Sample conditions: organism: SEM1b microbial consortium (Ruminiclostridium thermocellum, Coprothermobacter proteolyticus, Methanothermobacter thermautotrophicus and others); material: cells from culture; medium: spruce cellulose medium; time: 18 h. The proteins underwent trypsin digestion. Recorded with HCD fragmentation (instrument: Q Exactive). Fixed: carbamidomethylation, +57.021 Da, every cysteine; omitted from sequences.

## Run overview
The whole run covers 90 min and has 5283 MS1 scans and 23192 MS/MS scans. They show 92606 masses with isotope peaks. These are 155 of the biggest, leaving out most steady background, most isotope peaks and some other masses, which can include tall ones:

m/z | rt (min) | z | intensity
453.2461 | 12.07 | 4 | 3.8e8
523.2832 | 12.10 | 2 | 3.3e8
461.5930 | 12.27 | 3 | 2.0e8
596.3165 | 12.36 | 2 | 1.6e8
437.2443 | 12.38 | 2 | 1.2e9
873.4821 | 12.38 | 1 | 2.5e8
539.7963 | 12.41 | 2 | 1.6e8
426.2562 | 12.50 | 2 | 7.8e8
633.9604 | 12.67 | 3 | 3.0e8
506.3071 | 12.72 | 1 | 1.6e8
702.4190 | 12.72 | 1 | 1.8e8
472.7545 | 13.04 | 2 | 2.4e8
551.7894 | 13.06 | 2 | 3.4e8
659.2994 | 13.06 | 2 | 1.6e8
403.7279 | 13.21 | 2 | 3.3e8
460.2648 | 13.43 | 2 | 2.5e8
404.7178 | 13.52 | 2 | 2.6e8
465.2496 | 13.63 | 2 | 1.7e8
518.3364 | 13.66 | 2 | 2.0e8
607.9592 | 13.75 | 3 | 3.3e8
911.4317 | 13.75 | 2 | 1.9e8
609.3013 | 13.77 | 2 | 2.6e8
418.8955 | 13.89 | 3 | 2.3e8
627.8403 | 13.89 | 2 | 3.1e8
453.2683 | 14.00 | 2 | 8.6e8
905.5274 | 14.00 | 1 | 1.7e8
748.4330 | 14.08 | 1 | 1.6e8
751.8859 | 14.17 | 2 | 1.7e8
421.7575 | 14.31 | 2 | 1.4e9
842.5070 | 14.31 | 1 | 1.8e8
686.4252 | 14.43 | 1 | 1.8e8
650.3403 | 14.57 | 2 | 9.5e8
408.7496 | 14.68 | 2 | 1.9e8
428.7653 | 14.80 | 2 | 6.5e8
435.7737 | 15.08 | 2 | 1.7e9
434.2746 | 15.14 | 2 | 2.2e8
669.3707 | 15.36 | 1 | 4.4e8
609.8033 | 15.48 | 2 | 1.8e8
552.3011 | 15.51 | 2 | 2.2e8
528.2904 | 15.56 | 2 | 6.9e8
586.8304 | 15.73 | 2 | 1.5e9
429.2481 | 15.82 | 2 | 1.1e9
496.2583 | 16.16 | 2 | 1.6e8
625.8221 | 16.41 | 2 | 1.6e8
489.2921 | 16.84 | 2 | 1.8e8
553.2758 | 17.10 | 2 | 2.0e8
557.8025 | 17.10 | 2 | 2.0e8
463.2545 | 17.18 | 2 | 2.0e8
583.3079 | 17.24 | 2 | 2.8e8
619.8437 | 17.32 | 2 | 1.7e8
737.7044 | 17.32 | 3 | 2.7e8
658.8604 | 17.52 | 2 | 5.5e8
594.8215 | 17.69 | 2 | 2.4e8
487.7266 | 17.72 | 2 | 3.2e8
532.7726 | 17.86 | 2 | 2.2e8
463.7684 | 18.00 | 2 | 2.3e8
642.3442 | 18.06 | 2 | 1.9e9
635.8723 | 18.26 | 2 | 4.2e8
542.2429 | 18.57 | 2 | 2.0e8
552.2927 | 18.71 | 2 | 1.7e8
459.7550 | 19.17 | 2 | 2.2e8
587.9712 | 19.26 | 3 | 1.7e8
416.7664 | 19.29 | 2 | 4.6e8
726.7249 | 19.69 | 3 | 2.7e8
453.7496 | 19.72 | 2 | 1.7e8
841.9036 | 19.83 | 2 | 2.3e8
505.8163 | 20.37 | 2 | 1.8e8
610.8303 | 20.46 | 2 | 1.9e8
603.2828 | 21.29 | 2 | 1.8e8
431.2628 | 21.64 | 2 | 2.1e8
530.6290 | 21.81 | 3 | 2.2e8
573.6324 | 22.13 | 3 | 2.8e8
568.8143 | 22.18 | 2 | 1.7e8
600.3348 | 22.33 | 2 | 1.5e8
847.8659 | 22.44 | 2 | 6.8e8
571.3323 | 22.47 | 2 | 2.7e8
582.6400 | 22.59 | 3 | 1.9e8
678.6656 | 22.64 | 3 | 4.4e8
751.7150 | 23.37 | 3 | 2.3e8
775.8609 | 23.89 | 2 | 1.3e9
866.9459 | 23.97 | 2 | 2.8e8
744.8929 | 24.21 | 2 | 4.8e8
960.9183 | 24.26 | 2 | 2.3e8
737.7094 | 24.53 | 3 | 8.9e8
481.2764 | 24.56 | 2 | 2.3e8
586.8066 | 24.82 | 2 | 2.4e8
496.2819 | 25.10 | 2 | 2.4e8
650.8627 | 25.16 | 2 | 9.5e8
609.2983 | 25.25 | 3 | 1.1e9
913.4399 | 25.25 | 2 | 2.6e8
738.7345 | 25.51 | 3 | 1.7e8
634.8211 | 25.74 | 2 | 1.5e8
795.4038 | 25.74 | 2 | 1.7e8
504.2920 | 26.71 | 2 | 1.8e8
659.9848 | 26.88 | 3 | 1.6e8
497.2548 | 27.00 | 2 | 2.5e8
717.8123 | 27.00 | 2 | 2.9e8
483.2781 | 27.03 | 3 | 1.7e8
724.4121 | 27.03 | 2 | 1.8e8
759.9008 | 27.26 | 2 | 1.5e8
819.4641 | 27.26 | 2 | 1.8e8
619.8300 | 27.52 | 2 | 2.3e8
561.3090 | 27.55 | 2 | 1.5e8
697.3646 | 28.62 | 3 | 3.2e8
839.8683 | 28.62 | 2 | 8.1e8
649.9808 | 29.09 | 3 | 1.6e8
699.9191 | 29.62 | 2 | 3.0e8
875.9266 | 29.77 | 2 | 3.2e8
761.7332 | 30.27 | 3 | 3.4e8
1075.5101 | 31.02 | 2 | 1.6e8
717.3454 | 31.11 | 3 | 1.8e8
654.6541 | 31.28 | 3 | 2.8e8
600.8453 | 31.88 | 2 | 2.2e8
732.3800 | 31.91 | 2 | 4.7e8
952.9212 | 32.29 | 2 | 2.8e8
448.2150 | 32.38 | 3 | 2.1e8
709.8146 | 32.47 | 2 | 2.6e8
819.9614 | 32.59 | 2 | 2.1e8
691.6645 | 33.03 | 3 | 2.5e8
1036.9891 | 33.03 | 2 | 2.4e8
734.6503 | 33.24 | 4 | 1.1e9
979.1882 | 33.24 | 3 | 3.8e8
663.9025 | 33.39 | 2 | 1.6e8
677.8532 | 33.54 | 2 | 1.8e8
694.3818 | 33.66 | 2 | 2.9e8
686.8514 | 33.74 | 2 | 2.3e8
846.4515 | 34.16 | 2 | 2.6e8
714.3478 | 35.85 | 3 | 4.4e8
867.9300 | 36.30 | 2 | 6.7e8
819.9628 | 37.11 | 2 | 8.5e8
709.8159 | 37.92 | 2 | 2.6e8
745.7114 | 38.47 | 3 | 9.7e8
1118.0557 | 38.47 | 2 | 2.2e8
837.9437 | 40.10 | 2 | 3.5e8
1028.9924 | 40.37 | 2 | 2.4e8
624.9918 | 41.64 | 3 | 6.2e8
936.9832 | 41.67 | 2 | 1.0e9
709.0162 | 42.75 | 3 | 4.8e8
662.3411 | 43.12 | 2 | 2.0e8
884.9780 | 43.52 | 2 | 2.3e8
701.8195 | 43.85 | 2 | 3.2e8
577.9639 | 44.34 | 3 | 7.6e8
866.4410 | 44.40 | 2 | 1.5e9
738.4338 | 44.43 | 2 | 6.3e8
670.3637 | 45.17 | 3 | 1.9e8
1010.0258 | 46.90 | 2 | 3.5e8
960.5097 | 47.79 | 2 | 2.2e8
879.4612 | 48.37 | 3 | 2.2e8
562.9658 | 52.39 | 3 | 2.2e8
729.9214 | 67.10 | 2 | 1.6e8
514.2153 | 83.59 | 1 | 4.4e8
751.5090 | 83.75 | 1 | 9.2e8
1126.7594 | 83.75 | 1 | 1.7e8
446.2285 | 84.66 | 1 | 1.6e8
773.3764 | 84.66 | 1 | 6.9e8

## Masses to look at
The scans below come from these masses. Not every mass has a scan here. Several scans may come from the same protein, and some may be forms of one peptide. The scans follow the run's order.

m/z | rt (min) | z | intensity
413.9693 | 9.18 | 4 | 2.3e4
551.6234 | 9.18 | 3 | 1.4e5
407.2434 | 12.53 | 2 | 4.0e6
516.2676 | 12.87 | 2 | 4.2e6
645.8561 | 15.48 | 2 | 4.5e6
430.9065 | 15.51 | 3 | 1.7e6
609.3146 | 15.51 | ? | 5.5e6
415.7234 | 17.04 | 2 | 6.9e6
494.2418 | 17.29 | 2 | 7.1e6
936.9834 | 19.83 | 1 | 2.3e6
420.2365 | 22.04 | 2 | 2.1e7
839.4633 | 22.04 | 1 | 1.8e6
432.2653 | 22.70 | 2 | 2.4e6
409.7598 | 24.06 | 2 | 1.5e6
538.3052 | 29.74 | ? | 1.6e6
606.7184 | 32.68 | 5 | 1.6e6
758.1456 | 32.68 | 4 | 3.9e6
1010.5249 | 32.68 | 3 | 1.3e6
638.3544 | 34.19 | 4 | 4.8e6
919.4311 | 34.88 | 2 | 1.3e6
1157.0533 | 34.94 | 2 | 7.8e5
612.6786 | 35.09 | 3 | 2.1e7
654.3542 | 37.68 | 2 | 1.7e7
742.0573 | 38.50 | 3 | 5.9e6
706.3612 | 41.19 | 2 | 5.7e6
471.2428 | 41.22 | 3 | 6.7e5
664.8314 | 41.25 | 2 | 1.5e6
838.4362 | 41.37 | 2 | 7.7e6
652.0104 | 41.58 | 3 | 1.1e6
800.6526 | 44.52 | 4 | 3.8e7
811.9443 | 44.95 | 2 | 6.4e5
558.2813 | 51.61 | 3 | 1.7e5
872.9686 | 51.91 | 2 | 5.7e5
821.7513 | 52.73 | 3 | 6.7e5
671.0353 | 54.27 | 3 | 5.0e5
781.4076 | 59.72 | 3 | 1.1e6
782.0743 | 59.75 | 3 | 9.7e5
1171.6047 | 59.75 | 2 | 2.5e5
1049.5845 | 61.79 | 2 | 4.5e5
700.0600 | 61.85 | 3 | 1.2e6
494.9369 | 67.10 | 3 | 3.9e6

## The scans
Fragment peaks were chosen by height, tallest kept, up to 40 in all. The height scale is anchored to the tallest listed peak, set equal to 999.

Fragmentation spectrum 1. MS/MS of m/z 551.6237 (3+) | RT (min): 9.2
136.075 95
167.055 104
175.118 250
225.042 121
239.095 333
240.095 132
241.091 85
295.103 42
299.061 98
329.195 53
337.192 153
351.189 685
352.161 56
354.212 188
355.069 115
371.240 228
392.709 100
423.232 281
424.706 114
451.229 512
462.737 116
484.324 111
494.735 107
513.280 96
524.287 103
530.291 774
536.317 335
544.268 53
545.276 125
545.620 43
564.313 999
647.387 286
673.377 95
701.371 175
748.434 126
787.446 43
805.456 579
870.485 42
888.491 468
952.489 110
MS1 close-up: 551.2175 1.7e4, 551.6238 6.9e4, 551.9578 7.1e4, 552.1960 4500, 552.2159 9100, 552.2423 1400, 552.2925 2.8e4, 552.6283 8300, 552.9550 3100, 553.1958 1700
Proposed sequence: HAE(me)VIHM(ox)GTYLPVR (highly likely, 85%)
Source protein: Methyl-coenzyme M reductase subunit alpha (mcrA, A0A842YQM3, Methanothermobacter thermautotrophicus)
Annotated peaks: 136.075 [imm Y]; 175.118 [y1]; 351.189 [b6(2+)]; 352.161 [b3]; 354.212 [y3-NH3]; 371.240 [y3]; 423.232 [a4]; 424.706 [b7(2+)]; 451.229 [b4]; 484.324 [y4]; 494.735 [b9-H2O(2+)]; 513.280 [y9-CH4SO(2+)]; 530.291 [precursor-CH4SO(3+)]; 536.317 [a5]; 545.276 [y9(2+)]; 545.620 [precursor-H2O(3+)]; 564.313 [b5]; 647.387 [y5]; 673.377 [a6]; 701.371 [b6]; 748.434 [y6]; 787.446 [y7-H2O]; 805.456 [y7]; 888.491 [y8-CH4SO]; 952.489 [y8]

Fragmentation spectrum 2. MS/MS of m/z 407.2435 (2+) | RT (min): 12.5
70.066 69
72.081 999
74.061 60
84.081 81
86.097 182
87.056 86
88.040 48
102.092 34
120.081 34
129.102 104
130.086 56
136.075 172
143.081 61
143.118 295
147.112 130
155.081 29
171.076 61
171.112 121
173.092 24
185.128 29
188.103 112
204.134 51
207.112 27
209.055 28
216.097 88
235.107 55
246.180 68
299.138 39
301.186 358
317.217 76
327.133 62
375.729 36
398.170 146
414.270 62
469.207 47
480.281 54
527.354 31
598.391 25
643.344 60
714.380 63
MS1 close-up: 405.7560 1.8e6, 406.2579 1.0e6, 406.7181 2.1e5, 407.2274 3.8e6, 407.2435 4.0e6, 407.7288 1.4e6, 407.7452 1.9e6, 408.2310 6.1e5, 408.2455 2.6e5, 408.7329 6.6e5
Proposed sequence: NTAILPGK (almost certain, 99%)
Source protein: Putative Zn-dependent protease (Cst_c15280, L7VK57, Thermoclostridium stercorarium)
Annotated peaks: 70.066 [imm P]; 74.061 [imm T]; 84.081 [imm K-NH3]; 86.097 [imm L/I]; 87.056 [a1]; 129.102 [y1-H2O]; 130.086 [y1-NH3]; 147.112 [y1]; 188.103 [a2]; 204.134 [y2]; 216.097 [b2]; 301.186 [y3]; 414.270 [y4]; 527.354 [y5]; 598.391 [y6]
Likely interfering peptide: VAYYAVK [z=2] - 171.112 [b2]; 246.180 [y2]; 317.217 [y3]; 480.281 [y4]; 643.344 [y5]; 714.380 [y6]

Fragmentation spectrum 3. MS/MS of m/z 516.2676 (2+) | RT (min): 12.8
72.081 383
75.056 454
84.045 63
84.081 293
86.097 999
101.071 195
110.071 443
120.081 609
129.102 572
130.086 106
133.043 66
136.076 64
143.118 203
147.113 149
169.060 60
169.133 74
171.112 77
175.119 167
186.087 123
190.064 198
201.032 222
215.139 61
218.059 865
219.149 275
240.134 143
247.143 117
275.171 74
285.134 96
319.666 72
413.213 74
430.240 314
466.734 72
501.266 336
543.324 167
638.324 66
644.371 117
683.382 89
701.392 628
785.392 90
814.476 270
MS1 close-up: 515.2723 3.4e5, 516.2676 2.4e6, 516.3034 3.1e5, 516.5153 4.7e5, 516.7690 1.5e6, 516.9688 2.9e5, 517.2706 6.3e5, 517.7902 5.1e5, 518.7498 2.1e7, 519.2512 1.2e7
Proposed sequence: GCIGTIGPTR (almost certain, 99%)
Source protein: AMMECR1 domain protein (Cthe_1168, A3DEM1, Acetivibrio thermocellus)
Annotated peaks: 86.097 [imm L/I]; 133.043 [imm C(cam)]; 143.118 [internal IG-CO]; 171.112 [internal IG]; 175.119 [y1]; 190.064 [a2]; 215.139 [internal TI]; 218.059 [b2]; 413.213 [y4-NH3]; 430.240 [y4]; 543.324 [y5]; 644.371 [y6]; 683.382 [y7-H2O]; 701.392 [y7]; 814.476 [y8]

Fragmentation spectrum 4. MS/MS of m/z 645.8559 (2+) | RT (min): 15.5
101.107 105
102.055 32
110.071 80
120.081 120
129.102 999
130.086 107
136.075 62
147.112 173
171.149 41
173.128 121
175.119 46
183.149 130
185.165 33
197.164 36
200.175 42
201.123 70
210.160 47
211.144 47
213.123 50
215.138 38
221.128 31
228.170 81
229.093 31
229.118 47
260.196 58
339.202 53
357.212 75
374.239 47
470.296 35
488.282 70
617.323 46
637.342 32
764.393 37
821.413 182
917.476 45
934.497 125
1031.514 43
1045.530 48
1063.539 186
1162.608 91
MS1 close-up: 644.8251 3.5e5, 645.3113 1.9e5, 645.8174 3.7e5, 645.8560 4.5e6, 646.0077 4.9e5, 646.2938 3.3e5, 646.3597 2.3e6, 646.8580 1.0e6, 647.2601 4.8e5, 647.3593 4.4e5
Proposed sequence: KVELGFENNLK (almost certain, 99%)
Source protein: AMMECR1 domain protein (Cthe_1168, A3DEM1, Acetivibrio thermocellus)
Annotated peaks: 101.107 [a1]; 102.055 [imm E]; 120.081 [imm F]; 129.102 [y1-H2O]; 130.086 [y1-NH3]; 147.112 [y1]; 200.175 [a2]; 201.123 [internal VE-CO]; 210.160 [b2-H2O]; 211.144 [b2-NH3]; 228.170 [b2]; 229.093 [internal NN]; 229.118 [internal VE]; 260.196 [y2]; 339.202 [b3-H2O]; 357.212 [b3]; 374.239 [y3]; 470.296 [b4]; 488.282 [y4]; 617.323 [y5]; 637.342 [precursor-NH3(2+)]; 764.393 [y6]; 821.413 [y7]; 917.476 [b8]; 934.497 [y8]; 1031.514 [b9]; 1045.530 [y9-H2O]; 1063.539 [y9]; 1162.608 [y10]

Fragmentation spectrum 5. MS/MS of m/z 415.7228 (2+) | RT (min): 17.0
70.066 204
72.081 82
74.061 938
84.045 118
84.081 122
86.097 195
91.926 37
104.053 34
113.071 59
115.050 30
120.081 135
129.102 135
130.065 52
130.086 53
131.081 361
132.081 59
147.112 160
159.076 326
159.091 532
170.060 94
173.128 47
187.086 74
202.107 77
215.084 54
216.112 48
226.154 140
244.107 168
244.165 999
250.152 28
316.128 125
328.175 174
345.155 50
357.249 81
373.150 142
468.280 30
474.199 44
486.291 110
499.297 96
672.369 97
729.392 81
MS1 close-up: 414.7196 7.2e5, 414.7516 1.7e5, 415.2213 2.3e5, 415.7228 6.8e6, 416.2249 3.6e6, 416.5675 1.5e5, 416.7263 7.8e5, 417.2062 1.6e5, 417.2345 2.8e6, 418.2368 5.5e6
Proposed sequence: TGWEIPK (almost certain, 99%)
Source protein: Threonine synthase (thrC, L7VS49, Thermoclostridium stercorarium)
Annotated peaks: 70.066 [imm P]; 74.061 [a1]; 84.045 [imm E-H2O]; 84.081 [imm K-NH3]; 86.097 [imm L/I]; 129.102 [y1-H2O]; 130.086 [y1-NH3]; 131.081 [a2]; 147.112 [y1]; 159.076 [b2]; 159.091 [imm W]; 216.112 [internal GW-CO]; 226.154 [y2-H2O]; 244.107 [internal GW]; 244.165 [y2]; 316.128 [internal WE]; 328.175 [y5-NH3(2+)]; 345.155 [b3]; 357.249 [y3]; 373.150 [internal GWE]; 468.280 [y4-H2O]; 474.199 [b4]; 486.291 [y4]; 672.369 [y5]; 729.392 [y6]

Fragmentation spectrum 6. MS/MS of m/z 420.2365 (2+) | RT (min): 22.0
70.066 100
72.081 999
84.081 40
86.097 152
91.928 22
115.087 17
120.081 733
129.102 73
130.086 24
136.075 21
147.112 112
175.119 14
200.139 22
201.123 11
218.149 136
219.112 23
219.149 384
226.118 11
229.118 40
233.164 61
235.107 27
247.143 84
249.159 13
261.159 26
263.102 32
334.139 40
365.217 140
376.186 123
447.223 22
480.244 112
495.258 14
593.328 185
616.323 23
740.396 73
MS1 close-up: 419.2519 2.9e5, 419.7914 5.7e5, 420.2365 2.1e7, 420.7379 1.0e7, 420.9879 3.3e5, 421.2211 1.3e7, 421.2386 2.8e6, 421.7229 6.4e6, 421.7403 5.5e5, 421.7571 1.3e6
Proposed sequence: VFIDFAK (almost certain, 99%)
Source protein: Putative Zn-dependent protease (Cst_c15280, L7VK57, Thermoclostridium stercorarium)
Annotated peaks: 72.081 [imm V]; 84.081 [imm K-NH3]; 86.097 [imm L/I]; 120.081 [imm F]; 129.102 [y1-H2O]; 130.086 [y1-NH3]; 147.112 [y1]; 200.139 [y2-H2O]; 201.123 [y2-NH3]; 218.149 [y2]; 219.112 [internal FA]; 219.149 [a2]; 229.118 [internal ID]; 233.164 [internal FI-CO]; 235.107 [internal DF-CO]; 247.143 [b2]; 261.159 [internal FI]; 263.102 [internal DF]; 334.139 [internal DFA]; 365.217 [y3]; 376.186 [internal FID]; 447.223 [internal IDFA]; 480.244 [y4]; 593.328 [y5]; 740.396 [y6]

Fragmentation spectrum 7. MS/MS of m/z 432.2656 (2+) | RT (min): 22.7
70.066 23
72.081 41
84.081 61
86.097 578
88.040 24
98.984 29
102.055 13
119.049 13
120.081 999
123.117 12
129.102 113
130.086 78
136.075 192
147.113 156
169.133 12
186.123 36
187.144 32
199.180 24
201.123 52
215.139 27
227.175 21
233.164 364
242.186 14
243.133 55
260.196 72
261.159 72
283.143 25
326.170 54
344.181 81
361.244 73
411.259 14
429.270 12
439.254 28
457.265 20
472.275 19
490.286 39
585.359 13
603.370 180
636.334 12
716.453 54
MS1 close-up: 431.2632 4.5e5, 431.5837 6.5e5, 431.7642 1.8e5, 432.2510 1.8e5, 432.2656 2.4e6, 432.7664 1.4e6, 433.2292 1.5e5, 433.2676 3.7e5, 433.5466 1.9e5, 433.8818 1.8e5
Proposed sequence: FLIETLK (almost certain, 99%)
Source protein: D-alanine--D-alanine ligase (ddl, A0A1H3EQL3, Tepidimicrobium xylanilyticum)
Annotated peaks: 84.081 [imm K-NH3]; 86.097 [imm L/I]; 102.055 [imm E]; 120.081 [imm F]; 129.102 [y1-H2O]; 130.086 [y1-NH3]; 147.113 [y1]; 187.144 [internal TL-CO]; 199.180 [internal LI-CO]; 215.139 [internal TL]; 227.175 [internal LI]; 233.164 [a2]; 242.186 [y2-H2O]; 243.133 [internal IE]; 260.196 [y2]; 261.159 [b2]; 326.170 [internal IET-H2O]; 344.181 [internal IET]; 361.244 [y3]; 457.265 [internal LIET]; 472.275 [y4-H2O]; 490.286 [y4]; 585.359 [y5-H2O]; 603.370 [y5]; 716.453 [y6]

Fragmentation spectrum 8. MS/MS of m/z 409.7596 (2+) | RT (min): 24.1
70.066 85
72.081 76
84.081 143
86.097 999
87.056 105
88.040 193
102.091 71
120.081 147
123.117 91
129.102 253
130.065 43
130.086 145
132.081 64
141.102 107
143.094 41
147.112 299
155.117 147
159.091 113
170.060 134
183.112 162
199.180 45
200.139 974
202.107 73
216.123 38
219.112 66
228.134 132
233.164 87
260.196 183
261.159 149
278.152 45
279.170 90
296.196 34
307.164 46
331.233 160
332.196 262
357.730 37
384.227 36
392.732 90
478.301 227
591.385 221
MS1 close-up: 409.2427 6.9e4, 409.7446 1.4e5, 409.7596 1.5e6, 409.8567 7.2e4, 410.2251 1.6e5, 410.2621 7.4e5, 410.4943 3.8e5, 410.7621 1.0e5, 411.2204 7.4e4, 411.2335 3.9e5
Proposed sequence: LFINALK (about even, 55%)
Source protein: Methyl-coenzyme M reductase subunit alpha (mcrA, A0A842YQM3, Methanothermobacter thermautotrophicus), if the peptide is right
Annotated peaks: 84.081 [imm K-NH3]; 86.097 [imm L/I]; 87.056 [imm N]; 120.081 [imm F]; 129.102 [y1-H2O]; 130.086 [y1-NH3]; 147.112 [y1]; 233.164 [a2]; 260.196 [y2]; 261.159 [b2]; 331.233 [y3]

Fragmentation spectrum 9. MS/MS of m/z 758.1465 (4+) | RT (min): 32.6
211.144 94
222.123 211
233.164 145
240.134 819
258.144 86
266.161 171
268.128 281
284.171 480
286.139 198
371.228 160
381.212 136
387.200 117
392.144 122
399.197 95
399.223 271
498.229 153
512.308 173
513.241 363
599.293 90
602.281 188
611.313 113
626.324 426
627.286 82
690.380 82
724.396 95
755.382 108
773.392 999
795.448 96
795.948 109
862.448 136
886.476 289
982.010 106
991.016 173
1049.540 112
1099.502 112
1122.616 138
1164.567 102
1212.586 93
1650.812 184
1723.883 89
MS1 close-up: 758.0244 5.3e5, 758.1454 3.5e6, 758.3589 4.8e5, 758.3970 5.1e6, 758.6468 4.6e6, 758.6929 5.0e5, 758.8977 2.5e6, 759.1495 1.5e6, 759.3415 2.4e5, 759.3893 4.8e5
Proposed sequence: EKPSTIILTTSHAPLFEDYIFINDHK (highly likely, 90%)
Source protein: AMMECR1 domain protein (Cthe_1168, A3DEM1, Acetivibrio thermocellus)
Annotated peaks: 211.144 [internal PL]; 240.134 [b2-H2O]; 258.144 [b2]; 266.161 [y2-H2O]; 268.128 [internal PST-H2O]; 284.171 [y2]; 286.139 [internal PST]; 387.200 [y6(2+)]; 392.144 [internal FED]; 399.197 [y3]; 399.223 [internal PSTI]; 512.308 [internal PSTII]; 513.241 [y4]; 602.281 [internal PLFED]; 626.324 [y5]; 690.380 [b13(2+)]; 755.382 [y6-H2O]; 773.392 [y6]; 795.448 [b15(2+)]; 795.948 [b15(2+) M+1]; 886.476 [y7]; 982.010 [b18-H2O(2+)]; 991.016 [b18(2+)]; 1049.540 [y8]; 1164.567 [y9]; 1650.812 [y13]

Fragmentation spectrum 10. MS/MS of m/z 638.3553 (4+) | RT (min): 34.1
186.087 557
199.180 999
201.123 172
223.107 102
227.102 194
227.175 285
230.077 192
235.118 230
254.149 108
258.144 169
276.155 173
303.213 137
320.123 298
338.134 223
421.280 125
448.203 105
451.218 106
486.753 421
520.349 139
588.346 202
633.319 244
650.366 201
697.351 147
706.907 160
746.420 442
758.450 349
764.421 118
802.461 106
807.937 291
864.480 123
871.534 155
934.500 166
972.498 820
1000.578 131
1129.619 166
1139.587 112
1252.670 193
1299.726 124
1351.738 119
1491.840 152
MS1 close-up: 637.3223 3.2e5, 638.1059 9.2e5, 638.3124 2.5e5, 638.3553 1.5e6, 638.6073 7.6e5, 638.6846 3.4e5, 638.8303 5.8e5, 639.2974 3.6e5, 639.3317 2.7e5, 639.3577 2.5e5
Proposed sequence: IISSYIFPHPPLIVPEIGKGDEK isolated at M+1 (highly likely, 90%)
Source protein: AMMECR1 domain protein (Cthe_1168, A3DEM1, Acetivibrio thermocellus)
Annotated peaks: 199.180 [a2]; 201.123 [internal IS]; 227.102 [internal PE]; 227.175 [b2]; 235.118 [internal PH]; 258.144 [y2-H2O]; 276.155 [y2]; 320.123 [internal SSY-H2O]; 338.134 [internal SSY]; 421.280 [internal PPLI]; 448.203 [y4]; 451.218 [internal ISSY]; 486.753 [y9(2+)]; 520.349 [internal PPLIV]; 633.319 [y6]; 746.420 [y14(2+)]; 972.498 [y9]; 1252.670 [b11]; 1491.840 [y14]

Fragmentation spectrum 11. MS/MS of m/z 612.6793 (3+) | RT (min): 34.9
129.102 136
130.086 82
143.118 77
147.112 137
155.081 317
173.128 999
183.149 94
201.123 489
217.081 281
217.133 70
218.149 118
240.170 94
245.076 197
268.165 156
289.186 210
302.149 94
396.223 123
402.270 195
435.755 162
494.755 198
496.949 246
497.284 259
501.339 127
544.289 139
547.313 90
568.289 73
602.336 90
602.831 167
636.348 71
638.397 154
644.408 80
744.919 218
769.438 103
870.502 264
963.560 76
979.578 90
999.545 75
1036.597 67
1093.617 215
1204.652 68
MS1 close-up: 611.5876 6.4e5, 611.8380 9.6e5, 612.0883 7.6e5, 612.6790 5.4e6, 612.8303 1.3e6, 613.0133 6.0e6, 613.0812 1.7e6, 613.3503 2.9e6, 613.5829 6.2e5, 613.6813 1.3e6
Proposed sequence: unassigned

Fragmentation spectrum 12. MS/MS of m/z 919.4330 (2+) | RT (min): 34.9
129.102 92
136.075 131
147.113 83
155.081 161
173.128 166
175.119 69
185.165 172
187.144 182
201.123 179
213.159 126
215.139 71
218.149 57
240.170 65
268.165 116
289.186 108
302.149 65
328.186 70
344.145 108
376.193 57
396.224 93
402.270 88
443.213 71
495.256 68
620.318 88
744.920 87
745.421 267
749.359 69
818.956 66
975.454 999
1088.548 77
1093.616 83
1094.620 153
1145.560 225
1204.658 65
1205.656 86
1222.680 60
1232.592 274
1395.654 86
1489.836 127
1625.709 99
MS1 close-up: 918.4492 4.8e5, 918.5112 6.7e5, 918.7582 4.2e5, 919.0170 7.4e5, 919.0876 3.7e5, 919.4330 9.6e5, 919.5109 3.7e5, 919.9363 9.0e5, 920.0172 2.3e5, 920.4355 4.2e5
Proposed sequence: VLDDYSGLPEEMLNSR (almost certain, 99%)
Source protein: AMMECR1 domain protein (Cthe_1168, A3DEM1, Acetivibrio thermocellus)
Annotated peaks: 136.075 [imm Y]; 175.119 [y1]; 185.165 [a2]; 213.159 [b2]; 268.165 [internal GLP]; 328.186 [b3]; 344.145 [internal LDD]; 376.193 [y3]; 443.213 [b4]; 620.318 [y5]; 749.359 [y6]; 975.454 [y8]; 1088.548 [y9]; 1145.560 [y10]; 1232.592 [y11]; 1395.654 [y12]; 1625.709 [y14]

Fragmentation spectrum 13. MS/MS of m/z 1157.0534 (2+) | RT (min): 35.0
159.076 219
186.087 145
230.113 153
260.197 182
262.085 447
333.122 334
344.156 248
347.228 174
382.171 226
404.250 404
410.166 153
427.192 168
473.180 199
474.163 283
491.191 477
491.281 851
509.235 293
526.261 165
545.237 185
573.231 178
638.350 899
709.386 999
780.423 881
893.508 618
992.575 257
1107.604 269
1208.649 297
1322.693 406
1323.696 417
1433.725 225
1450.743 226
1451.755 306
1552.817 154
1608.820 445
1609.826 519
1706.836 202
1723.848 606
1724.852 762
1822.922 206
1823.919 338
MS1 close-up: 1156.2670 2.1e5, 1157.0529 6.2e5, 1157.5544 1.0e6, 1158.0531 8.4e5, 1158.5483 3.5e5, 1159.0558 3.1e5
Proposed sequence: none found

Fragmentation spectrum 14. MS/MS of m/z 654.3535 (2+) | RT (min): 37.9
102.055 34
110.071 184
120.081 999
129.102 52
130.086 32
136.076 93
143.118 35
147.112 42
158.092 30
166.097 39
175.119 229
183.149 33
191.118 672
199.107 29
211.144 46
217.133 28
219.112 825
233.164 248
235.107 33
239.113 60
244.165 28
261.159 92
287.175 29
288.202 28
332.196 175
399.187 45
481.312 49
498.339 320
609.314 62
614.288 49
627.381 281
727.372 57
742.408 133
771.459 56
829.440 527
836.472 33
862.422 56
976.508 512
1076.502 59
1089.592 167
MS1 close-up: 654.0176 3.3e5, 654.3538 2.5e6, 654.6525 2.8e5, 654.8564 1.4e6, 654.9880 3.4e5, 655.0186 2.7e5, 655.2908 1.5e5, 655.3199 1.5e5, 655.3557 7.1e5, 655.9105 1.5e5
Proposed sequence: AFLFSDEPLIR (almost certain, 99%)
Source protein: Putative Zn-dependent protease (Cst_c15280, L7VK57, Thermoclostridium stercorarium)
Annotated peaks: 102.055 [imm E]; 120.081 [imm F]; 158.092 [y1-NH3]; 175.119 [y1]; 183.149 [internal PL-CO]; 191.118 [a2]; 211.144 [internal PL]; 219.112 [b2]; 233.164 [internal FL-CO]; 235.107 [internal FS]; 261.159 [internal FL]; 288.202 [y2]; 332.196 [b3]; 481.312 [y4-NH3]; 498.339 [y4]; 627.381 [y5]; 742.408 [y6]; 829.440 [y7]; 976.508 [y8]; 1089.592 [y9]

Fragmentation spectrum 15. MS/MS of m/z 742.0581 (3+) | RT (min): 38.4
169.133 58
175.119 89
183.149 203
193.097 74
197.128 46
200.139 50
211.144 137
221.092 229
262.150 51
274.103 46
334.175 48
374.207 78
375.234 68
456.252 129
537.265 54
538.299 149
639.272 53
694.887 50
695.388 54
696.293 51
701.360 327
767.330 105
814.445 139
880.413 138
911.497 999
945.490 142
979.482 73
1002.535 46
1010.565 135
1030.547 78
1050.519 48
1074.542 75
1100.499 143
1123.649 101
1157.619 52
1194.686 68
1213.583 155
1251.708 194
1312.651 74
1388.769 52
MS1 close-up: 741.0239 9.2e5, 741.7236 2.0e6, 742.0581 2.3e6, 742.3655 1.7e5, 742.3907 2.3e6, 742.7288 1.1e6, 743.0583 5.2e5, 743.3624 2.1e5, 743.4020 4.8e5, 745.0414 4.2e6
Proposed sequence: YGISGELDHGALVPLYYISR isolated at M+1 (almost certain, 99%)
Source protein: AMMECR1 domain protein (Cthe_1168, A3DEM1, Acetivibrio thermocellus)
Annotated peaks: 169.133 [internal VP-CO]; 175.119 [y1]; 183.149 [internal PL-CO]; 193.097 [a2]; 197.128 [internal VP]; 211.144 [internal PL]; 221.092 [b2]; 262.150 [y2]; 274.103 [internal SGE]; 334.175 [b3]; 374.207 [internal PLY]; 375.234 [y3]; 456.252 [y7(2+)]; 538.299 [y4]; 694.887 [y12(2+)]; 695.388 [y12(2+) M+1]; 701.360 [y5]; 814.445 [y6]; 911.497 [y7]; 945.490 [y17(2+)]; 1010.565 [y8]; 1030.547 [y19(2+)]; 1100.499 [b11]; 1123.649 [y9]; 1194.686 [y10]; 1213.583 [b12]; 1251.708 [y11]; 1312.651 [b13]; 1388.769 [y12]

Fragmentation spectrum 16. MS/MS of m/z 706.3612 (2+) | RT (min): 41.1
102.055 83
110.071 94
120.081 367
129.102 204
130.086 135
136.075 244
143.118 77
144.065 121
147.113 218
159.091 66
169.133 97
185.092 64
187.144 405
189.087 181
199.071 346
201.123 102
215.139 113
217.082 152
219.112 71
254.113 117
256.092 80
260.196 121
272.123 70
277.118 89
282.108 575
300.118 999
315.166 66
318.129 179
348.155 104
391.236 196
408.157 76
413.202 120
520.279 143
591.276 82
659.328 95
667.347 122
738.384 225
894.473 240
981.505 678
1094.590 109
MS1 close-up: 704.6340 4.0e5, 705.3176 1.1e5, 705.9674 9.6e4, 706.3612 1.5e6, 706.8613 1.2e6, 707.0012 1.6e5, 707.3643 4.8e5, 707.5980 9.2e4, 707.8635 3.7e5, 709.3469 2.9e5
Proposed sequence: DTTISGVAFEMLK (almost certain, 99%)
Source protein: Putative Zn-dependent protease (Cst_c15280, L7VK57, Thermoclostridium stercorarium)
Annotated peaks: 102.055 [imm E]; 120.081 [imm F]; 129.102 [y1-H2O]; 130.086 [y1-NH3]; 147.113 [y1]; 187.144 [internal TI-CO]; 189.087 [a2]; 199.071 [b2-H2O]; 201.123 [internal IS]; 215.139 [internal TI]; 217.082 [b2]; 219.112 [internal AF]; 260.196 [y2]; 277.118 [internal FE]; 300.118 [b3-H2O]; 315.166 [internal SGVA]; 318.129 [b3]; 348.155 [internal AFE]; 391.236 [y3]; 408.157 [internal FEM]; 413.202 [b4-H2O]; 520.279 [y4]; 667.347 [y5]; 738.384 [y6]; 894.473 [y8]; 981.505 [y9]; 1094.590 [y10]

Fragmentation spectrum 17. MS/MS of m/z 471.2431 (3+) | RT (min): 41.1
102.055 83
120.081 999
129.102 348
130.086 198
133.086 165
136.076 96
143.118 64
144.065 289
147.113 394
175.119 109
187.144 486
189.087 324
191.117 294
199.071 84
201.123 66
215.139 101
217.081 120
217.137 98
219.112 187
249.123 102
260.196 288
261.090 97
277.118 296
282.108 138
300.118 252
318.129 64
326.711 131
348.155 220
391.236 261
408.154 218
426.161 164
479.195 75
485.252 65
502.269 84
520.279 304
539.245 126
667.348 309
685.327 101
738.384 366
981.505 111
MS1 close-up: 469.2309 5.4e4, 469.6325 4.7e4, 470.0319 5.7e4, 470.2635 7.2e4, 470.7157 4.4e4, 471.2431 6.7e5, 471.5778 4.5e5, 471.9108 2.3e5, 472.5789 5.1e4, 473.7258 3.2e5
The same neutral mass as scan 16, at another charge and at about the same time. The peaks in common include scan 16's b3, y1, y2, y3, y4, y5, y6 and y9.
Proposed sequence: DTTISGVAFEMLK (almost certain, 99%)
Source protein: Putative Zn-dependent protease (Cst_c15280, L7VK57, Thermoclostridium stercorarium)
Annotated peaks: 102.055 [imm E]; 120.081 [imm F]; 129.102 [y1-H2O]; 130.086 [y1-NH3]; 147.113 [y1]; 187.144 [internal TI-CO]; 189.087 [a2]; 191.117 [internal AF-CO]; 199.071 [b2-H2O]; 201.123 [internal IS]; 215.139 [internal TI]; 217.081 [b2]; 219.112 [internal AF]; 249.123 [internal FE-CO]; 260.196 [y2]; 261.090 [internal EM]; 277.118 [internal FE]; 300.118 [b3-H2O]; 318.129 [b3]; 348.155 [internal AFE]; 391.236 [y3]; 479.195 [internal AFEM]; 502.269 [y4-H2O]; 520.279 [y4]; 667.348 [y5]; 738.384 [y6]; 981.505 [y9]

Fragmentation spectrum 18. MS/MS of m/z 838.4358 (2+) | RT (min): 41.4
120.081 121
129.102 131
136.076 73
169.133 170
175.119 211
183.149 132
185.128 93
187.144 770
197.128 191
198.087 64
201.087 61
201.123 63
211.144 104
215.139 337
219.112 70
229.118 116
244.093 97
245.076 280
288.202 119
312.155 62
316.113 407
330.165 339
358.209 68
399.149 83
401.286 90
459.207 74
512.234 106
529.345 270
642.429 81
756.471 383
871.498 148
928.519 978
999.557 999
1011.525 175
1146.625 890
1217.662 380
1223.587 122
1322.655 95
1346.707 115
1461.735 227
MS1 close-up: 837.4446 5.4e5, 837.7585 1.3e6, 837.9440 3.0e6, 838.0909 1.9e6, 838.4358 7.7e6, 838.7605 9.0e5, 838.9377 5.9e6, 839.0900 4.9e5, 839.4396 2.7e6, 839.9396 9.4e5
Proposed sequence: GVPVVGELELSFDASR isolated at M+1 (about even, 55%); or TIDMVSTPMVLEAIR (less likely, 15%)
Source protein: UDP-N-acetylmuramoylalanine--D-glutamate ligase (murD, B5Y8C5, Coprothermobacter proteolyticus), if the peptide is right
Annotated peaks (best match): 120.081 [imm F]; 129.102 [a2]; 175.119 [y1]; 1223.587 [y11]; 1322.655 [y12]

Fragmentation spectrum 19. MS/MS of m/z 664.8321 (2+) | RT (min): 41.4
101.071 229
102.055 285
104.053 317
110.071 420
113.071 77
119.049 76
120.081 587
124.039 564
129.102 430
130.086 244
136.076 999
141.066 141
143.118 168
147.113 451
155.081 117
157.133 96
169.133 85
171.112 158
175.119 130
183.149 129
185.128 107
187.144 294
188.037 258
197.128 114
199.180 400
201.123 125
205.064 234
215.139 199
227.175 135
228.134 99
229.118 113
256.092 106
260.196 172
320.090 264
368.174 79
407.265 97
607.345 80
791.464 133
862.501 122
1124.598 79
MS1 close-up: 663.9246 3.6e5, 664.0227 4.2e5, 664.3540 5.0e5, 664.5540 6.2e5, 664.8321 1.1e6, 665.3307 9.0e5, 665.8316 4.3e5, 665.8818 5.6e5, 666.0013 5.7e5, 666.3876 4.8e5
Proposed sequence: GM(ox)DFAALAEFIK (almost certain, 99%)
Source protein: UDP-N-acetylmuramoylalanine--D-glutamate ligase (murD, B5Y8C5, Coprothermobacter proteolyticus)
Annotated peaks: 102.055 [imm E]; 104.053 [imm M]; 120.081 [imm F]; 129.102 [y1-H2O]; 130.086 [y1-NH3]; 141.066 [b2-CH4SO]; 147.113 [y1]; 205.064 [b2]; 256.092 [b3-CH4SO]; 260.196 [y2]; 320.090 [b3]; 407.265 [y3]; 607.345 [y5]; 791.464 [y7]; 862.501 [y8]; 1124.598 [y10]

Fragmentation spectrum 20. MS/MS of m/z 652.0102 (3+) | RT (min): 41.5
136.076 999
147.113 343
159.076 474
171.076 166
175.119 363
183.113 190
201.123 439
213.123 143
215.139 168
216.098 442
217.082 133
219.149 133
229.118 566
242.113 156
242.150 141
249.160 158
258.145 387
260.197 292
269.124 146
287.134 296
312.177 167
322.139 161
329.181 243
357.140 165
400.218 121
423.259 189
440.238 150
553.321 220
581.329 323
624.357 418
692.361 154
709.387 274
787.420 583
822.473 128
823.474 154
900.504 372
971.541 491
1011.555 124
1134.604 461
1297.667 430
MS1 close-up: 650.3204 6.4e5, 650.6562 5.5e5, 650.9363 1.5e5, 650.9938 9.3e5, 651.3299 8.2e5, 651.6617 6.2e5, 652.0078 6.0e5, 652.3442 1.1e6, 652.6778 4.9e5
Proposed sequence: TGVASQIYYALYALQHR (almost certain, 99%)
Source protein: Amidophosphoribosyltransferase (purF, O26742, Methanothermobacter thermautotrophicus)
Annotated peaks: 136.076 [imm Y]; 159.076 [b2]; 175.119 [y1]; 216.098 [internal SQ]; 242.150 [internal QI]; 258.145 [b3]; 269.124 [internal ASQ-H2O]; 287.134 [internal ASQ]; 312.177 [y2]; 329.181 [b4]; 400.218 [internal ASQI]; 440.238 [y3]; 553.321 [y4]; 624.357 [y5]; 787.420 [y6]; 900.504 [y7]; 971.541 [y8]; 1134.604 [y9]; 1297.667 [y10]

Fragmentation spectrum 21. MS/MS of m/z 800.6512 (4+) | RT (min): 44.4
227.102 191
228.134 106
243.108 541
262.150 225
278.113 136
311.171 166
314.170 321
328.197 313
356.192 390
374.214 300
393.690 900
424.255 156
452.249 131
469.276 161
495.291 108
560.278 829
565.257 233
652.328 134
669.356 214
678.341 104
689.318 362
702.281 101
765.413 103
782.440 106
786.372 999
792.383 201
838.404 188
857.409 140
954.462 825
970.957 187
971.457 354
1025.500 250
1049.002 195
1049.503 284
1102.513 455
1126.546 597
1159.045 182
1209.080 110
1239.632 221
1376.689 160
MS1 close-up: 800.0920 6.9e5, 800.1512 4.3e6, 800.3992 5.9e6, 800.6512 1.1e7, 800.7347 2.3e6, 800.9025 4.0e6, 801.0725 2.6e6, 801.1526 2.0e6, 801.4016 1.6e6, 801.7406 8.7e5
Proposed sequence: unknown
Some peaks fit a peptide that may have been co-isolated: AVGGTLISGEVNTVFYNISTDSR [z=3] - 228.134 [b3]; 262.150 [y2]; 565.257 [y5]; 678.341 [y6]; 792.383 [y7]; 1102.513 [y9]

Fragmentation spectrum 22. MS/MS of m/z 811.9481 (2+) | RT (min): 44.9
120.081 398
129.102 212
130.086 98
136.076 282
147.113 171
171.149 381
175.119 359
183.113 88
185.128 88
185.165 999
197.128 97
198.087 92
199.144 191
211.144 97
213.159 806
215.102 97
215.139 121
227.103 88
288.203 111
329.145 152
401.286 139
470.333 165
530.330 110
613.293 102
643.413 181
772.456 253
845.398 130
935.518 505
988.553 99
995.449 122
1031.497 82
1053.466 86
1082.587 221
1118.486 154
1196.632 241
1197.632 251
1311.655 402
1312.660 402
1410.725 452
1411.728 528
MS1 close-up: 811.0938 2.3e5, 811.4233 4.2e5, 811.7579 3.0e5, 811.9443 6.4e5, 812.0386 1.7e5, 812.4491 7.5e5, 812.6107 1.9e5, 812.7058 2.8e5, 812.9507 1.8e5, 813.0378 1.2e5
Proposed sequence: IVVDNFYELELLR (highly likely, 90%)
Source protein: Diaminopimelate decarboxylase (lysA, F4LUY7, Tepidanaerobacter acetatoxydans)
Annotated peaks: 120.081 [imm F]; 136.076 [imm Y]; 171.149 [internal VV-CO]; 175.119 [y1]; 185.165 [a2]; 199.144 [internal VV]; 213.159 [b2]; 215.102 [internal VD]; 288.203 [y2]; 329.145 [internal VDN]; 401.286 [y3]; 530.330 [y4]; 643.413 [y5]; 772.456 [y6]; 935.518 [y7]; 1082.587 [y8]; 1196.632 [y9]; 1197.632 [y9 M+1]; 1311.655 [y10]; 1312.660 [y10 M+1]; 1410.725 [y11]; 1411.728 [y11 M+1]

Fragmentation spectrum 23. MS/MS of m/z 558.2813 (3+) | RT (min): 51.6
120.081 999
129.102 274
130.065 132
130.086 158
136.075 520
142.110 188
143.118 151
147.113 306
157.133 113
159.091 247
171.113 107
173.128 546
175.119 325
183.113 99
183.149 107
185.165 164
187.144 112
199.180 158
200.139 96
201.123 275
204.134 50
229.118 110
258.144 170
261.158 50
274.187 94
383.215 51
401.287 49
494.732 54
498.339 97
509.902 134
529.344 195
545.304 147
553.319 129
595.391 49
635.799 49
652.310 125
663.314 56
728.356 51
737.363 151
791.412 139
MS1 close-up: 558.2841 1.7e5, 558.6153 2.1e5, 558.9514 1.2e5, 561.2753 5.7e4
Proposed sequence: unknown

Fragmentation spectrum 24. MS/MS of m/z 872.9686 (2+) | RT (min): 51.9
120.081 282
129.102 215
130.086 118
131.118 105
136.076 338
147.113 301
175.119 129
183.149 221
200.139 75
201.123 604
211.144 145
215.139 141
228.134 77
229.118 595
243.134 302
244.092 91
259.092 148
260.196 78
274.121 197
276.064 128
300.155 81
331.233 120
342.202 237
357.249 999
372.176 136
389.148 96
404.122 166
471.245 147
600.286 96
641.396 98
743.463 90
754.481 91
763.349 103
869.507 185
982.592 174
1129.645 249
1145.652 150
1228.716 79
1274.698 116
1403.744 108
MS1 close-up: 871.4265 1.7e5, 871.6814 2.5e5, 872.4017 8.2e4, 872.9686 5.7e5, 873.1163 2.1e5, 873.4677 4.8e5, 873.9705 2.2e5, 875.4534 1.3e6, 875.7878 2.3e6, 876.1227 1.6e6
Proposed sequence: none found

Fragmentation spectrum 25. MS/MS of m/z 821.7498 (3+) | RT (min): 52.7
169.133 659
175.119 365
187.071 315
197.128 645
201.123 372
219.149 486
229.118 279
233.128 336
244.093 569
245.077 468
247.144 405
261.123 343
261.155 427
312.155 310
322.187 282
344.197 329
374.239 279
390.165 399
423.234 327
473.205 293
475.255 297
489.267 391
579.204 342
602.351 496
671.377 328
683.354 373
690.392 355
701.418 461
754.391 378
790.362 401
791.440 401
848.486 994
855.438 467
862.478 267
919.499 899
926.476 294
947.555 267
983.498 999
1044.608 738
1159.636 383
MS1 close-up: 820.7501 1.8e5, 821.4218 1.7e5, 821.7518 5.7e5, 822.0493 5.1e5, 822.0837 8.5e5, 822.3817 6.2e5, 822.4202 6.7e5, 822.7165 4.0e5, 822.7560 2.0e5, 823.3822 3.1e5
Proposed sequence: VFTGNDEIADEIDPVFVIDINK (highly likely, 90%)
Source protein: Methyl-coenzyme M reductase subunit alpha (mcrA, A0A842YQM3, Methanothermobacter thermautotrophicus)
Annotated peaks: 219.149 [a2]; 247.144 [b2]; 261.155 [y2]; 312.155 [internal DPV]; 344.197 [internal PVF]; 374.239 [y3]; 475.255 [internal FVID]; 489.267 [y4]; 602.351 [y5]; 671.377 [internal PVFVID]; 701.418 [y6]; 848.486 [y7]; 947.555 [y8]; 1044.608 [y9]; 1159.636 [y10]

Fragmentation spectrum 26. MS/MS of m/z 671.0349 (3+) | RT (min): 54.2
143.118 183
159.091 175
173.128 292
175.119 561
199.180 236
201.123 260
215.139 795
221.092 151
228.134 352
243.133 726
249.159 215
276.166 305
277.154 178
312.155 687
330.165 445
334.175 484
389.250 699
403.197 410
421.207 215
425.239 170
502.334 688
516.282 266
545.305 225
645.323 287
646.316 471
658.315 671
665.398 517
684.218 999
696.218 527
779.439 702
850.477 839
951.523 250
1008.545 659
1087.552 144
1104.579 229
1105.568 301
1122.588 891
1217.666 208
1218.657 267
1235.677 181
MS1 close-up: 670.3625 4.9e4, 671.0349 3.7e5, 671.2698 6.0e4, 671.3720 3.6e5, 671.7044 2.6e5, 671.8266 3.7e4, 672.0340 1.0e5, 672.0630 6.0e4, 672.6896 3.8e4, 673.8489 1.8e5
Proposed sequence: IESIYGIINGTANYILTR (almost certain, 99%)
Source protein: Homoserine dehydrogenase (DNK57_05035, A0A842YLD7, Methanothermobacter thermautotrophicus)
Annotated peaks: 173.128 [internal SI-CO]; 175.119 [y1]; 201.123 [internal SI]; 215.139 [a2]; 221.092 [internal YG]; 228.134 [internal IN]; 243.133 [b2]; 249.159 [internal IY-CO]; 276.166 [y2]; 277.154 [internal IY]; 312.155 [b3-H2O]; 330.165 [b3]; 334.175 [internal IYG]; 389.250 [y3]; 421.207 [internal SIYG]; 425.239 [b4-H2O]; 502.334 [y4]; 645.323 [b6-H2O]; 665.398 [y5]; 779.439 [y6]; 850.477 [y7]; 951.523 [y8]; 1008.545 [y9]; 1104.579 [y10-H2O]; 1105.568 [y10-NH3]; 1122.588 [y10]; 1217.666 [y11-H2O]; 1235.677 [y11]

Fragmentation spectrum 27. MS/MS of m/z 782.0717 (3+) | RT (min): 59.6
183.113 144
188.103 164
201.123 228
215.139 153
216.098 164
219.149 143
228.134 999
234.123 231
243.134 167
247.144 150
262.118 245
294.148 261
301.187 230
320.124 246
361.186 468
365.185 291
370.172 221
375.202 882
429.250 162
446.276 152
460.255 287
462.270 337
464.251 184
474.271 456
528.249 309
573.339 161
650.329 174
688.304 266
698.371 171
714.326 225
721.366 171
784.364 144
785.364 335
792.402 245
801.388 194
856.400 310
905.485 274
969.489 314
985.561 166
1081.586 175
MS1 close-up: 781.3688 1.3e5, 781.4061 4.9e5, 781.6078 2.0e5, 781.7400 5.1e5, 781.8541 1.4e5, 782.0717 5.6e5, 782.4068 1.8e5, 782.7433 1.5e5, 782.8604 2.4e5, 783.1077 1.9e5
Proposed sequence: INFVVPTGNFGNILAAWYAM(ox)K isolated at M+2 (more likely than not, 80%); or INFVVPTGN(deam)FGNILAAWYAM(ox)K isolated at M+1 (less likely, 10%); or INFVVPTGNFGN(deam)ILAAWYAM(ox)K isolated at M+1 (less likely, 5%)
Source protein: Threonine synthase (thrC, L7VS49, Thermoclostridium stercorarium)
Annotated peaks (best match): 219.149 [internal FV-CO]; 228.134 [b2]; 234.123 [internal NF-CO]; 247.144 [internal FV]; 262.118 [internal NF]; 294.148 [y2]; 301.187 [y3-CH4SO]; 361.186 [internal NFV]; 365.185 [y3]; 370.172 [internal PTGN]; 375.202 [b3]; 446.276 [a4]; 460.255 [internal NFVV]; 464.251 [y4-CH4SO]; 474.271 [b4]; 528.249 [y4]; 573.339 [b5]; 650.329 [y5-CH4SO]; 714.326 [y5]; 721.366 [y6-CH4SO]; 785.364 [y6]; 792.402 [y7-CH4SO]; 856.400 [y7]; 905.485 [y8-CH4SO]; 969.489 [y8]

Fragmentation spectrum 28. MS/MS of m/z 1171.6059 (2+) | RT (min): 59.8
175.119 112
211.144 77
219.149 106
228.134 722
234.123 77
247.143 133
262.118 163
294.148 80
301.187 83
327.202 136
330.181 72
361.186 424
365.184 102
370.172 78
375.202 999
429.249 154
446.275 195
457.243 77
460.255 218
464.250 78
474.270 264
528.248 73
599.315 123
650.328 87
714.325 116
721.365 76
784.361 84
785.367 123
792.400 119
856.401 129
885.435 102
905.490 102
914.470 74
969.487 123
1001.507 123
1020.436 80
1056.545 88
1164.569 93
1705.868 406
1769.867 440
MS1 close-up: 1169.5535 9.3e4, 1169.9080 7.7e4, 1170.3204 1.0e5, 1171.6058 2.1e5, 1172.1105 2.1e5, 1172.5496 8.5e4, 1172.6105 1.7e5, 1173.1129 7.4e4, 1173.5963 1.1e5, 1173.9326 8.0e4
Proposed sequence: INFVVPTGNFGNILAAWYAM(ox)K (almost certain, 99%)
Source protein: Threonine synthase (thrC, L7VS49, Thermoclostridium stercorarium)
Annotated peaks: 219.149 [internal FV-CO]; 228.134 [b2]; 234.123 [internal NF-CO]; 247.143 [internal FV]; 262.118 [internal NF]; 294.148 [y2]; 301.187 [y3-CH4SO]; 361.186 [internal NFV]; 365.184 [y3]; 370.172 [internal PTGN]; 375.202 [b3]; 446.275 [a4]; 457.243 [b4-NH3]; 460.255 [internal NFVV]; 464.250 [y4-CH4SO]; 474.270 [b4]; 528.248 [y4]; 650.328 [y5-CH4SO]; 714.325 [y5]; 721.365 [y6-CH4SO]; 785.367 [y6]; 792.400 [y7-CH4SO]; 856.401 [y7]; 885.435 [y16(2+)]; 905.490 [y8-CH4SO]; 969.487 [y8]; 1705.868 [y16-CH4SO]; 1769.867 [y16]

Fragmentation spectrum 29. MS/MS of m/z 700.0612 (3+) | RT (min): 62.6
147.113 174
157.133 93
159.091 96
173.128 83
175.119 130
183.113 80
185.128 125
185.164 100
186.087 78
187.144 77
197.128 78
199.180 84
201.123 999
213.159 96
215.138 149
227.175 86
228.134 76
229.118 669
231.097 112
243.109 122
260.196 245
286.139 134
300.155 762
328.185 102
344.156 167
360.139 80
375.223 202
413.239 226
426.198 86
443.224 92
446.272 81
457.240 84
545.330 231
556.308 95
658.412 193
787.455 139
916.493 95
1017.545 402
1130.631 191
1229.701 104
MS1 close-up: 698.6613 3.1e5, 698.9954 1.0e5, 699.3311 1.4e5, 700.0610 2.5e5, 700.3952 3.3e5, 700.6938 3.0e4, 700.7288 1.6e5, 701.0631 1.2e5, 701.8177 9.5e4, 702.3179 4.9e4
Proposed sequence: DIAILTGGQVITEELGLDLK (almost certain, 99%)
Source protein: Chaperonin GroEL (groEL, L7VN33, Thermoclostridium stercorarium)
Annotated peaks: 147.113 [y1]; 157.133 [internal IA-CO]; 185.128 [internal IA]; 185.164 [internal VI-CO]; 186.087 [internal GQ]; 187.144 [internal LT-CO]; 197.128 [internal LT-H2O]; 199.180 [internal IL-CO]; 201.123 [a2]; 213.159 [internal VI]; 215.138 [internal LT]; 227.175 [internal IL]; 228.134 [internal QV]; 229.118 [b2]; 231.097 [internal TE]; 243.109 [internal GGQ]; 260.196 [y2]; 286.139 [internal GLD]; 300.155 [b3]; 344.156 [internal TGGQ]; 360.139 [internal TEE]; 375.223 [y3]; 413.239 [b4]; 545.330 [y5]; 658.412 [y6]; 787.455 [y7]; 916.493 [y8]; 1017.545 [y9]; 1130.631 [y10]; 1229.701 [y11]

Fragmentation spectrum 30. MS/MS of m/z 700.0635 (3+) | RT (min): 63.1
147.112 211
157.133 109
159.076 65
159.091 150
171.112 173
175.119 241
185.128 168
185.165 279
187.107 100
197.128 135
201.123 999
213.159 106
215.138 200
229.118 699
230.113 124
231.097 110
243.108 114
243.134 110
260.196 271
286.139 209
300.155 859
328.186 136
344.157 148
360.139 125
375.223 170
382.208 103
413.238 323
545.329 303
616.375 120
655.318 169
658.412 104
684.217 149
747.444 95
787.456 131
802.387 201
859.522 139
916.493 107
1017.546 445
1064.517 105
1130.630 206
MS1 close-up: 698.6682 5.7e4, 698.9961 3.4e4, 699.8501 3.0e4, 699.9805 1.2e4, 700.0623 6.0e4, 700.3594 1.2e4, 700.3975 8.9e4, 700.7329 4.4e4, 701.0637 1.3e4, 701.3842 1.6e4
The same precursor as scan 29 and at about the same time. Shared peaks include scan 29's y2, y3, y5, y6, y7, y8, y9 and y10.
Proposed sequence: DIAILTGGQVITEELGLDLK (highly likely, 90%)
Source protein: Chaperonin GroEL (groEL, L7VN33, Thermoclostridium stercorarium)
Annotated peaks: 147.112 [y1]; 157.133 [internal IA-CO]; 159.076 [internal TG]; 171.112 [internal LG]; 185.128 [internal IA]; 185.165 [internal VI-CO]; 197.128 [internal LT-H2O]; 201.123 [a2]; 213.159 [internal VI]; 215.138 [internal LT]; 229.118 [b2]; 231.097 [internal TE]; 243.108 [internal GGQ]; 243.134 [internal EL]; 260.196 [y2]; 286.139 [internal GLD]; 300.155 [b3]; 344.157 [internal TGGQ]; 360.139 [internal TEE]; 375.223 [y3]; 413.238 [b4]; 545.329 [y5]; 658.412 [y6]; 787.456 [y7]; 916.493 [y8]; 1017.546 [y9]; 1130.630 [y10]

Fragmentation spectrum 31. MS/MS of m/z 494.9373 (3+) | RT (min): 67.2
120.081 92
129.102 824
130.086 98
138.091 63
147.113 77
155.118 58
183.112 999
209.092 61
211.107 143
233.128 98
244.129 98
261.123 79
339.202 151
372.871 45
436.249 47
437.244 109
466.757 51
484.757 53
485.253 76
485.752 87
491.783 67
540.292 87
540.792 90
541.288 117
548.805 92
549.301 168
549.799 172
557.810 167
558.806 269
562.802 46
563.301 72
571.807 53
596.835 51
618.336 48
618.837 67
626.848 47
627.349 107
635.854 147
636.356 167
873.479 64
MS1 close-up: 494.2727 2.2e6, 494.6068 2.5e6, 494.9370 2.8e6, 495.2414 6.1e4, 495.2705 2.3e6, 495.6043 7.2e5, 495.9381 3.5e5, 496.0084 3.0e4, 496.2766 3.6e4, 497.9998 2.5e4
Proposed sequence: not identified

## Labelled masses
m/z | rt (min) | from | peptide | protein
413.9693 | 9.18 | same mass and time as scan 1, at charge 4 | HAE(me)VIHM(ox)GTYLPVR | mcrA
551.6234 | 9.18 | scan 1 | HAE(me)VIHM(ox)GTYLPVR | mcrA
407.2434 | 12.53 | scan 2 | NTAILPGK | Putative Zn-dependent protease (L7VK57)
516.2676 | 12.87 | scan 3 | GCIGTIGPTR | AMMECR1 domain protein (A3DEM1)
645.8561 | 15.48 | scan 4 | KVELGFENNLK | AMMECR1 domain protein (A3DEM1)
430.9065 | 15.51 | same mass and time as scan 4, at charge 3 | KVELGFENNLK | AMMECR1 domain protein (A3DEM1)
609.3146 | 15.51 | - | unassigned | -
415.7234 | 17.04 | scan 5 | TGWEIPK | thrC
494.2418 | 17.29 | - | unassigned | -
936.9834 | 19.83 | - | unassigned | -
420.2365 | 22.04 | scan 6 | VFIDFAK | Putative Zn-dependent protease (L7VK57)
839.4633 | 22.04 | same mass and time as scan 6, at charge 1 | VFIDFAK | Putative Zn-dependent protease (L7VK57)
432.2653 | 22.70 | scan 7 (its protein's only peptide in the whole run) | FLIETLK | ddl (rests on one peptide)
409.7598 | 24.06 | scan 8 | LFINALK (uncertain) | mcrA, if the peptide is right
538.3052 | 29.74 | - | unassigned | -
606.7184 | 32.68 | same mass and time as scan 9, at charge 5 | EKPSTIILTTSHAPLFEDYIFINDHK | AMMECR1 domain protein (A3DEM1)
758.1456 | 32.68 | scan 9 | EKPSTIILTTSHAPLFEDYIFINDHK | AMMECR1 domain protein (A3DEM1)
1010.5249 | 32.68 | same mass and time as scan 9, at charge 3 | EKPSTIILTTSHAPLFEDYIFINDHK | AMMECR1 domain protein (A3DEM1)
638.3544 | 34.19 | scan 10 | IISSYIFPHPPLIVPEIGKGDEK isolated at M+1 | AMMECR1 domain protein (A3DEM1)
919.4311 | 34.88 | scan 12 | VLDDYSGLPEEMLNSR | AMMECR1 domain protein (A3DEM1)
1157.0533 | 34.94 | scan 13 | unassigned | -
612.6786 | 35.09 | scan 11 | unassigned | -
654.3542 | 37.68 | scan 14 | AFLFSDEPLIR | Putative Zn-dependent protease (L7VK57)
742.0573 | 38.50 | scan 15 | YGISGELDHGALVPLYYISR isolated at M+1 | AMMECR1 domain protein (A3DEM1)
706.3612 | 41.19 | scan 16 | DTTISGVAFEMLK | Putative Zn-dependent protease (L7VK57)
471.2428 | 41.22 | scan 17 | DTTISGVAFEMLK | Putative Zn-dependent protease (L7VK57)
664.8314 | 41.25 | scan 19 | GM(ox)DFAALAEFIK | murD
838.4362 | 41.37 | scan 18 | GVPVVGELELSFDASR isolated at M+1 (uncertain) | murD, if the peptide is right
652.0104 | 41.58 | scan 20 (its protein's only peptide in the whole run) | TGVASQIYYALYALQHR | purF (rests on one peptide)
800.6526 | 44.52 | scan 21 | unassigned | -
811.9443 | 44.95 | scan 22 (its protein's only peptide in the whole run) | IVVDNFYELELLR | lysA (rests on one peptide)
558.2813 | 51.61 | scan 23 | unassigned | -
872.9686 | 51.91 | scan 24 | unassigned | -
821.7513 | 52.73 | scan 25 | VFTGNDEIADEIDPVFVIDINK | mcrA
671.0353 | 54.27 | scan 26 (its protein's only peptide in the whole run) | IESIYGIINGTANYILTR | Homoserine dehydrogenase (A0A842YLD7) (rests on one peptide)
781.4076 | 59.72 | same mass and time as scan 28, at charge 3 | INFVVPTGNFGNILAAWYAM(ox)K | thrC
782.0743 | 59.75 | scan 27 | INFVVPTGNFGNILAAWYAM(ox)K isolated at M+2 (uncertain) | thrC
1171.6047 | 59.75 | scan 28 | INFVVPTGNFGNILAAWYAM(ox)K | thrC
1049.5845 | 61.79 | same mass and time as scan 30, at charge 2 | DIAILTGGQVITEELGLDLK | groEL
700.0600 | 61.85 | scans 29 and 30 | DIAILTGGQVITEELGLDLK | groEL
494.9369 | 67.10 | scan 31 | unassigned | -

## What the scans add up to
- Scans 1 and 25: 2 peptides of Methyl-coenzyme M reductase subunit alpha (mcrA, A0A842YQM3, Methanothermobacter thermautotrophicus). These scans cover residues 165-186 and 257-270 of its 550 residues. Scan 8 may belong here too.
- Scans 2, 6, 14, 16 and 17: 4 peptides of Putative Zn-dependent protease (Cst_c15280, L7VK57, Thermoclostridium stercorarium). These scans cover residues 116-122, 335-345, 348-355 and 406-418 of its 459 residues.
- Scans 3, 4, 9, 10, 12 and 15: 6 peptides of AMMECR1 domain protein (Cthe_1168, A3DEM1, Acetivibrio thermocellus). These scans cover residues 4-26, 45-70, 83-93, 120-139, 314-329 and 344-353 of its 462 residues.
- Scans 5, 27 and 28: 2 peptides of Threonine synthase (thrC, L7VS49, Thermoclostridium stercorarium). These scans cover residues 260-280 and 460-466 of its 497 residues.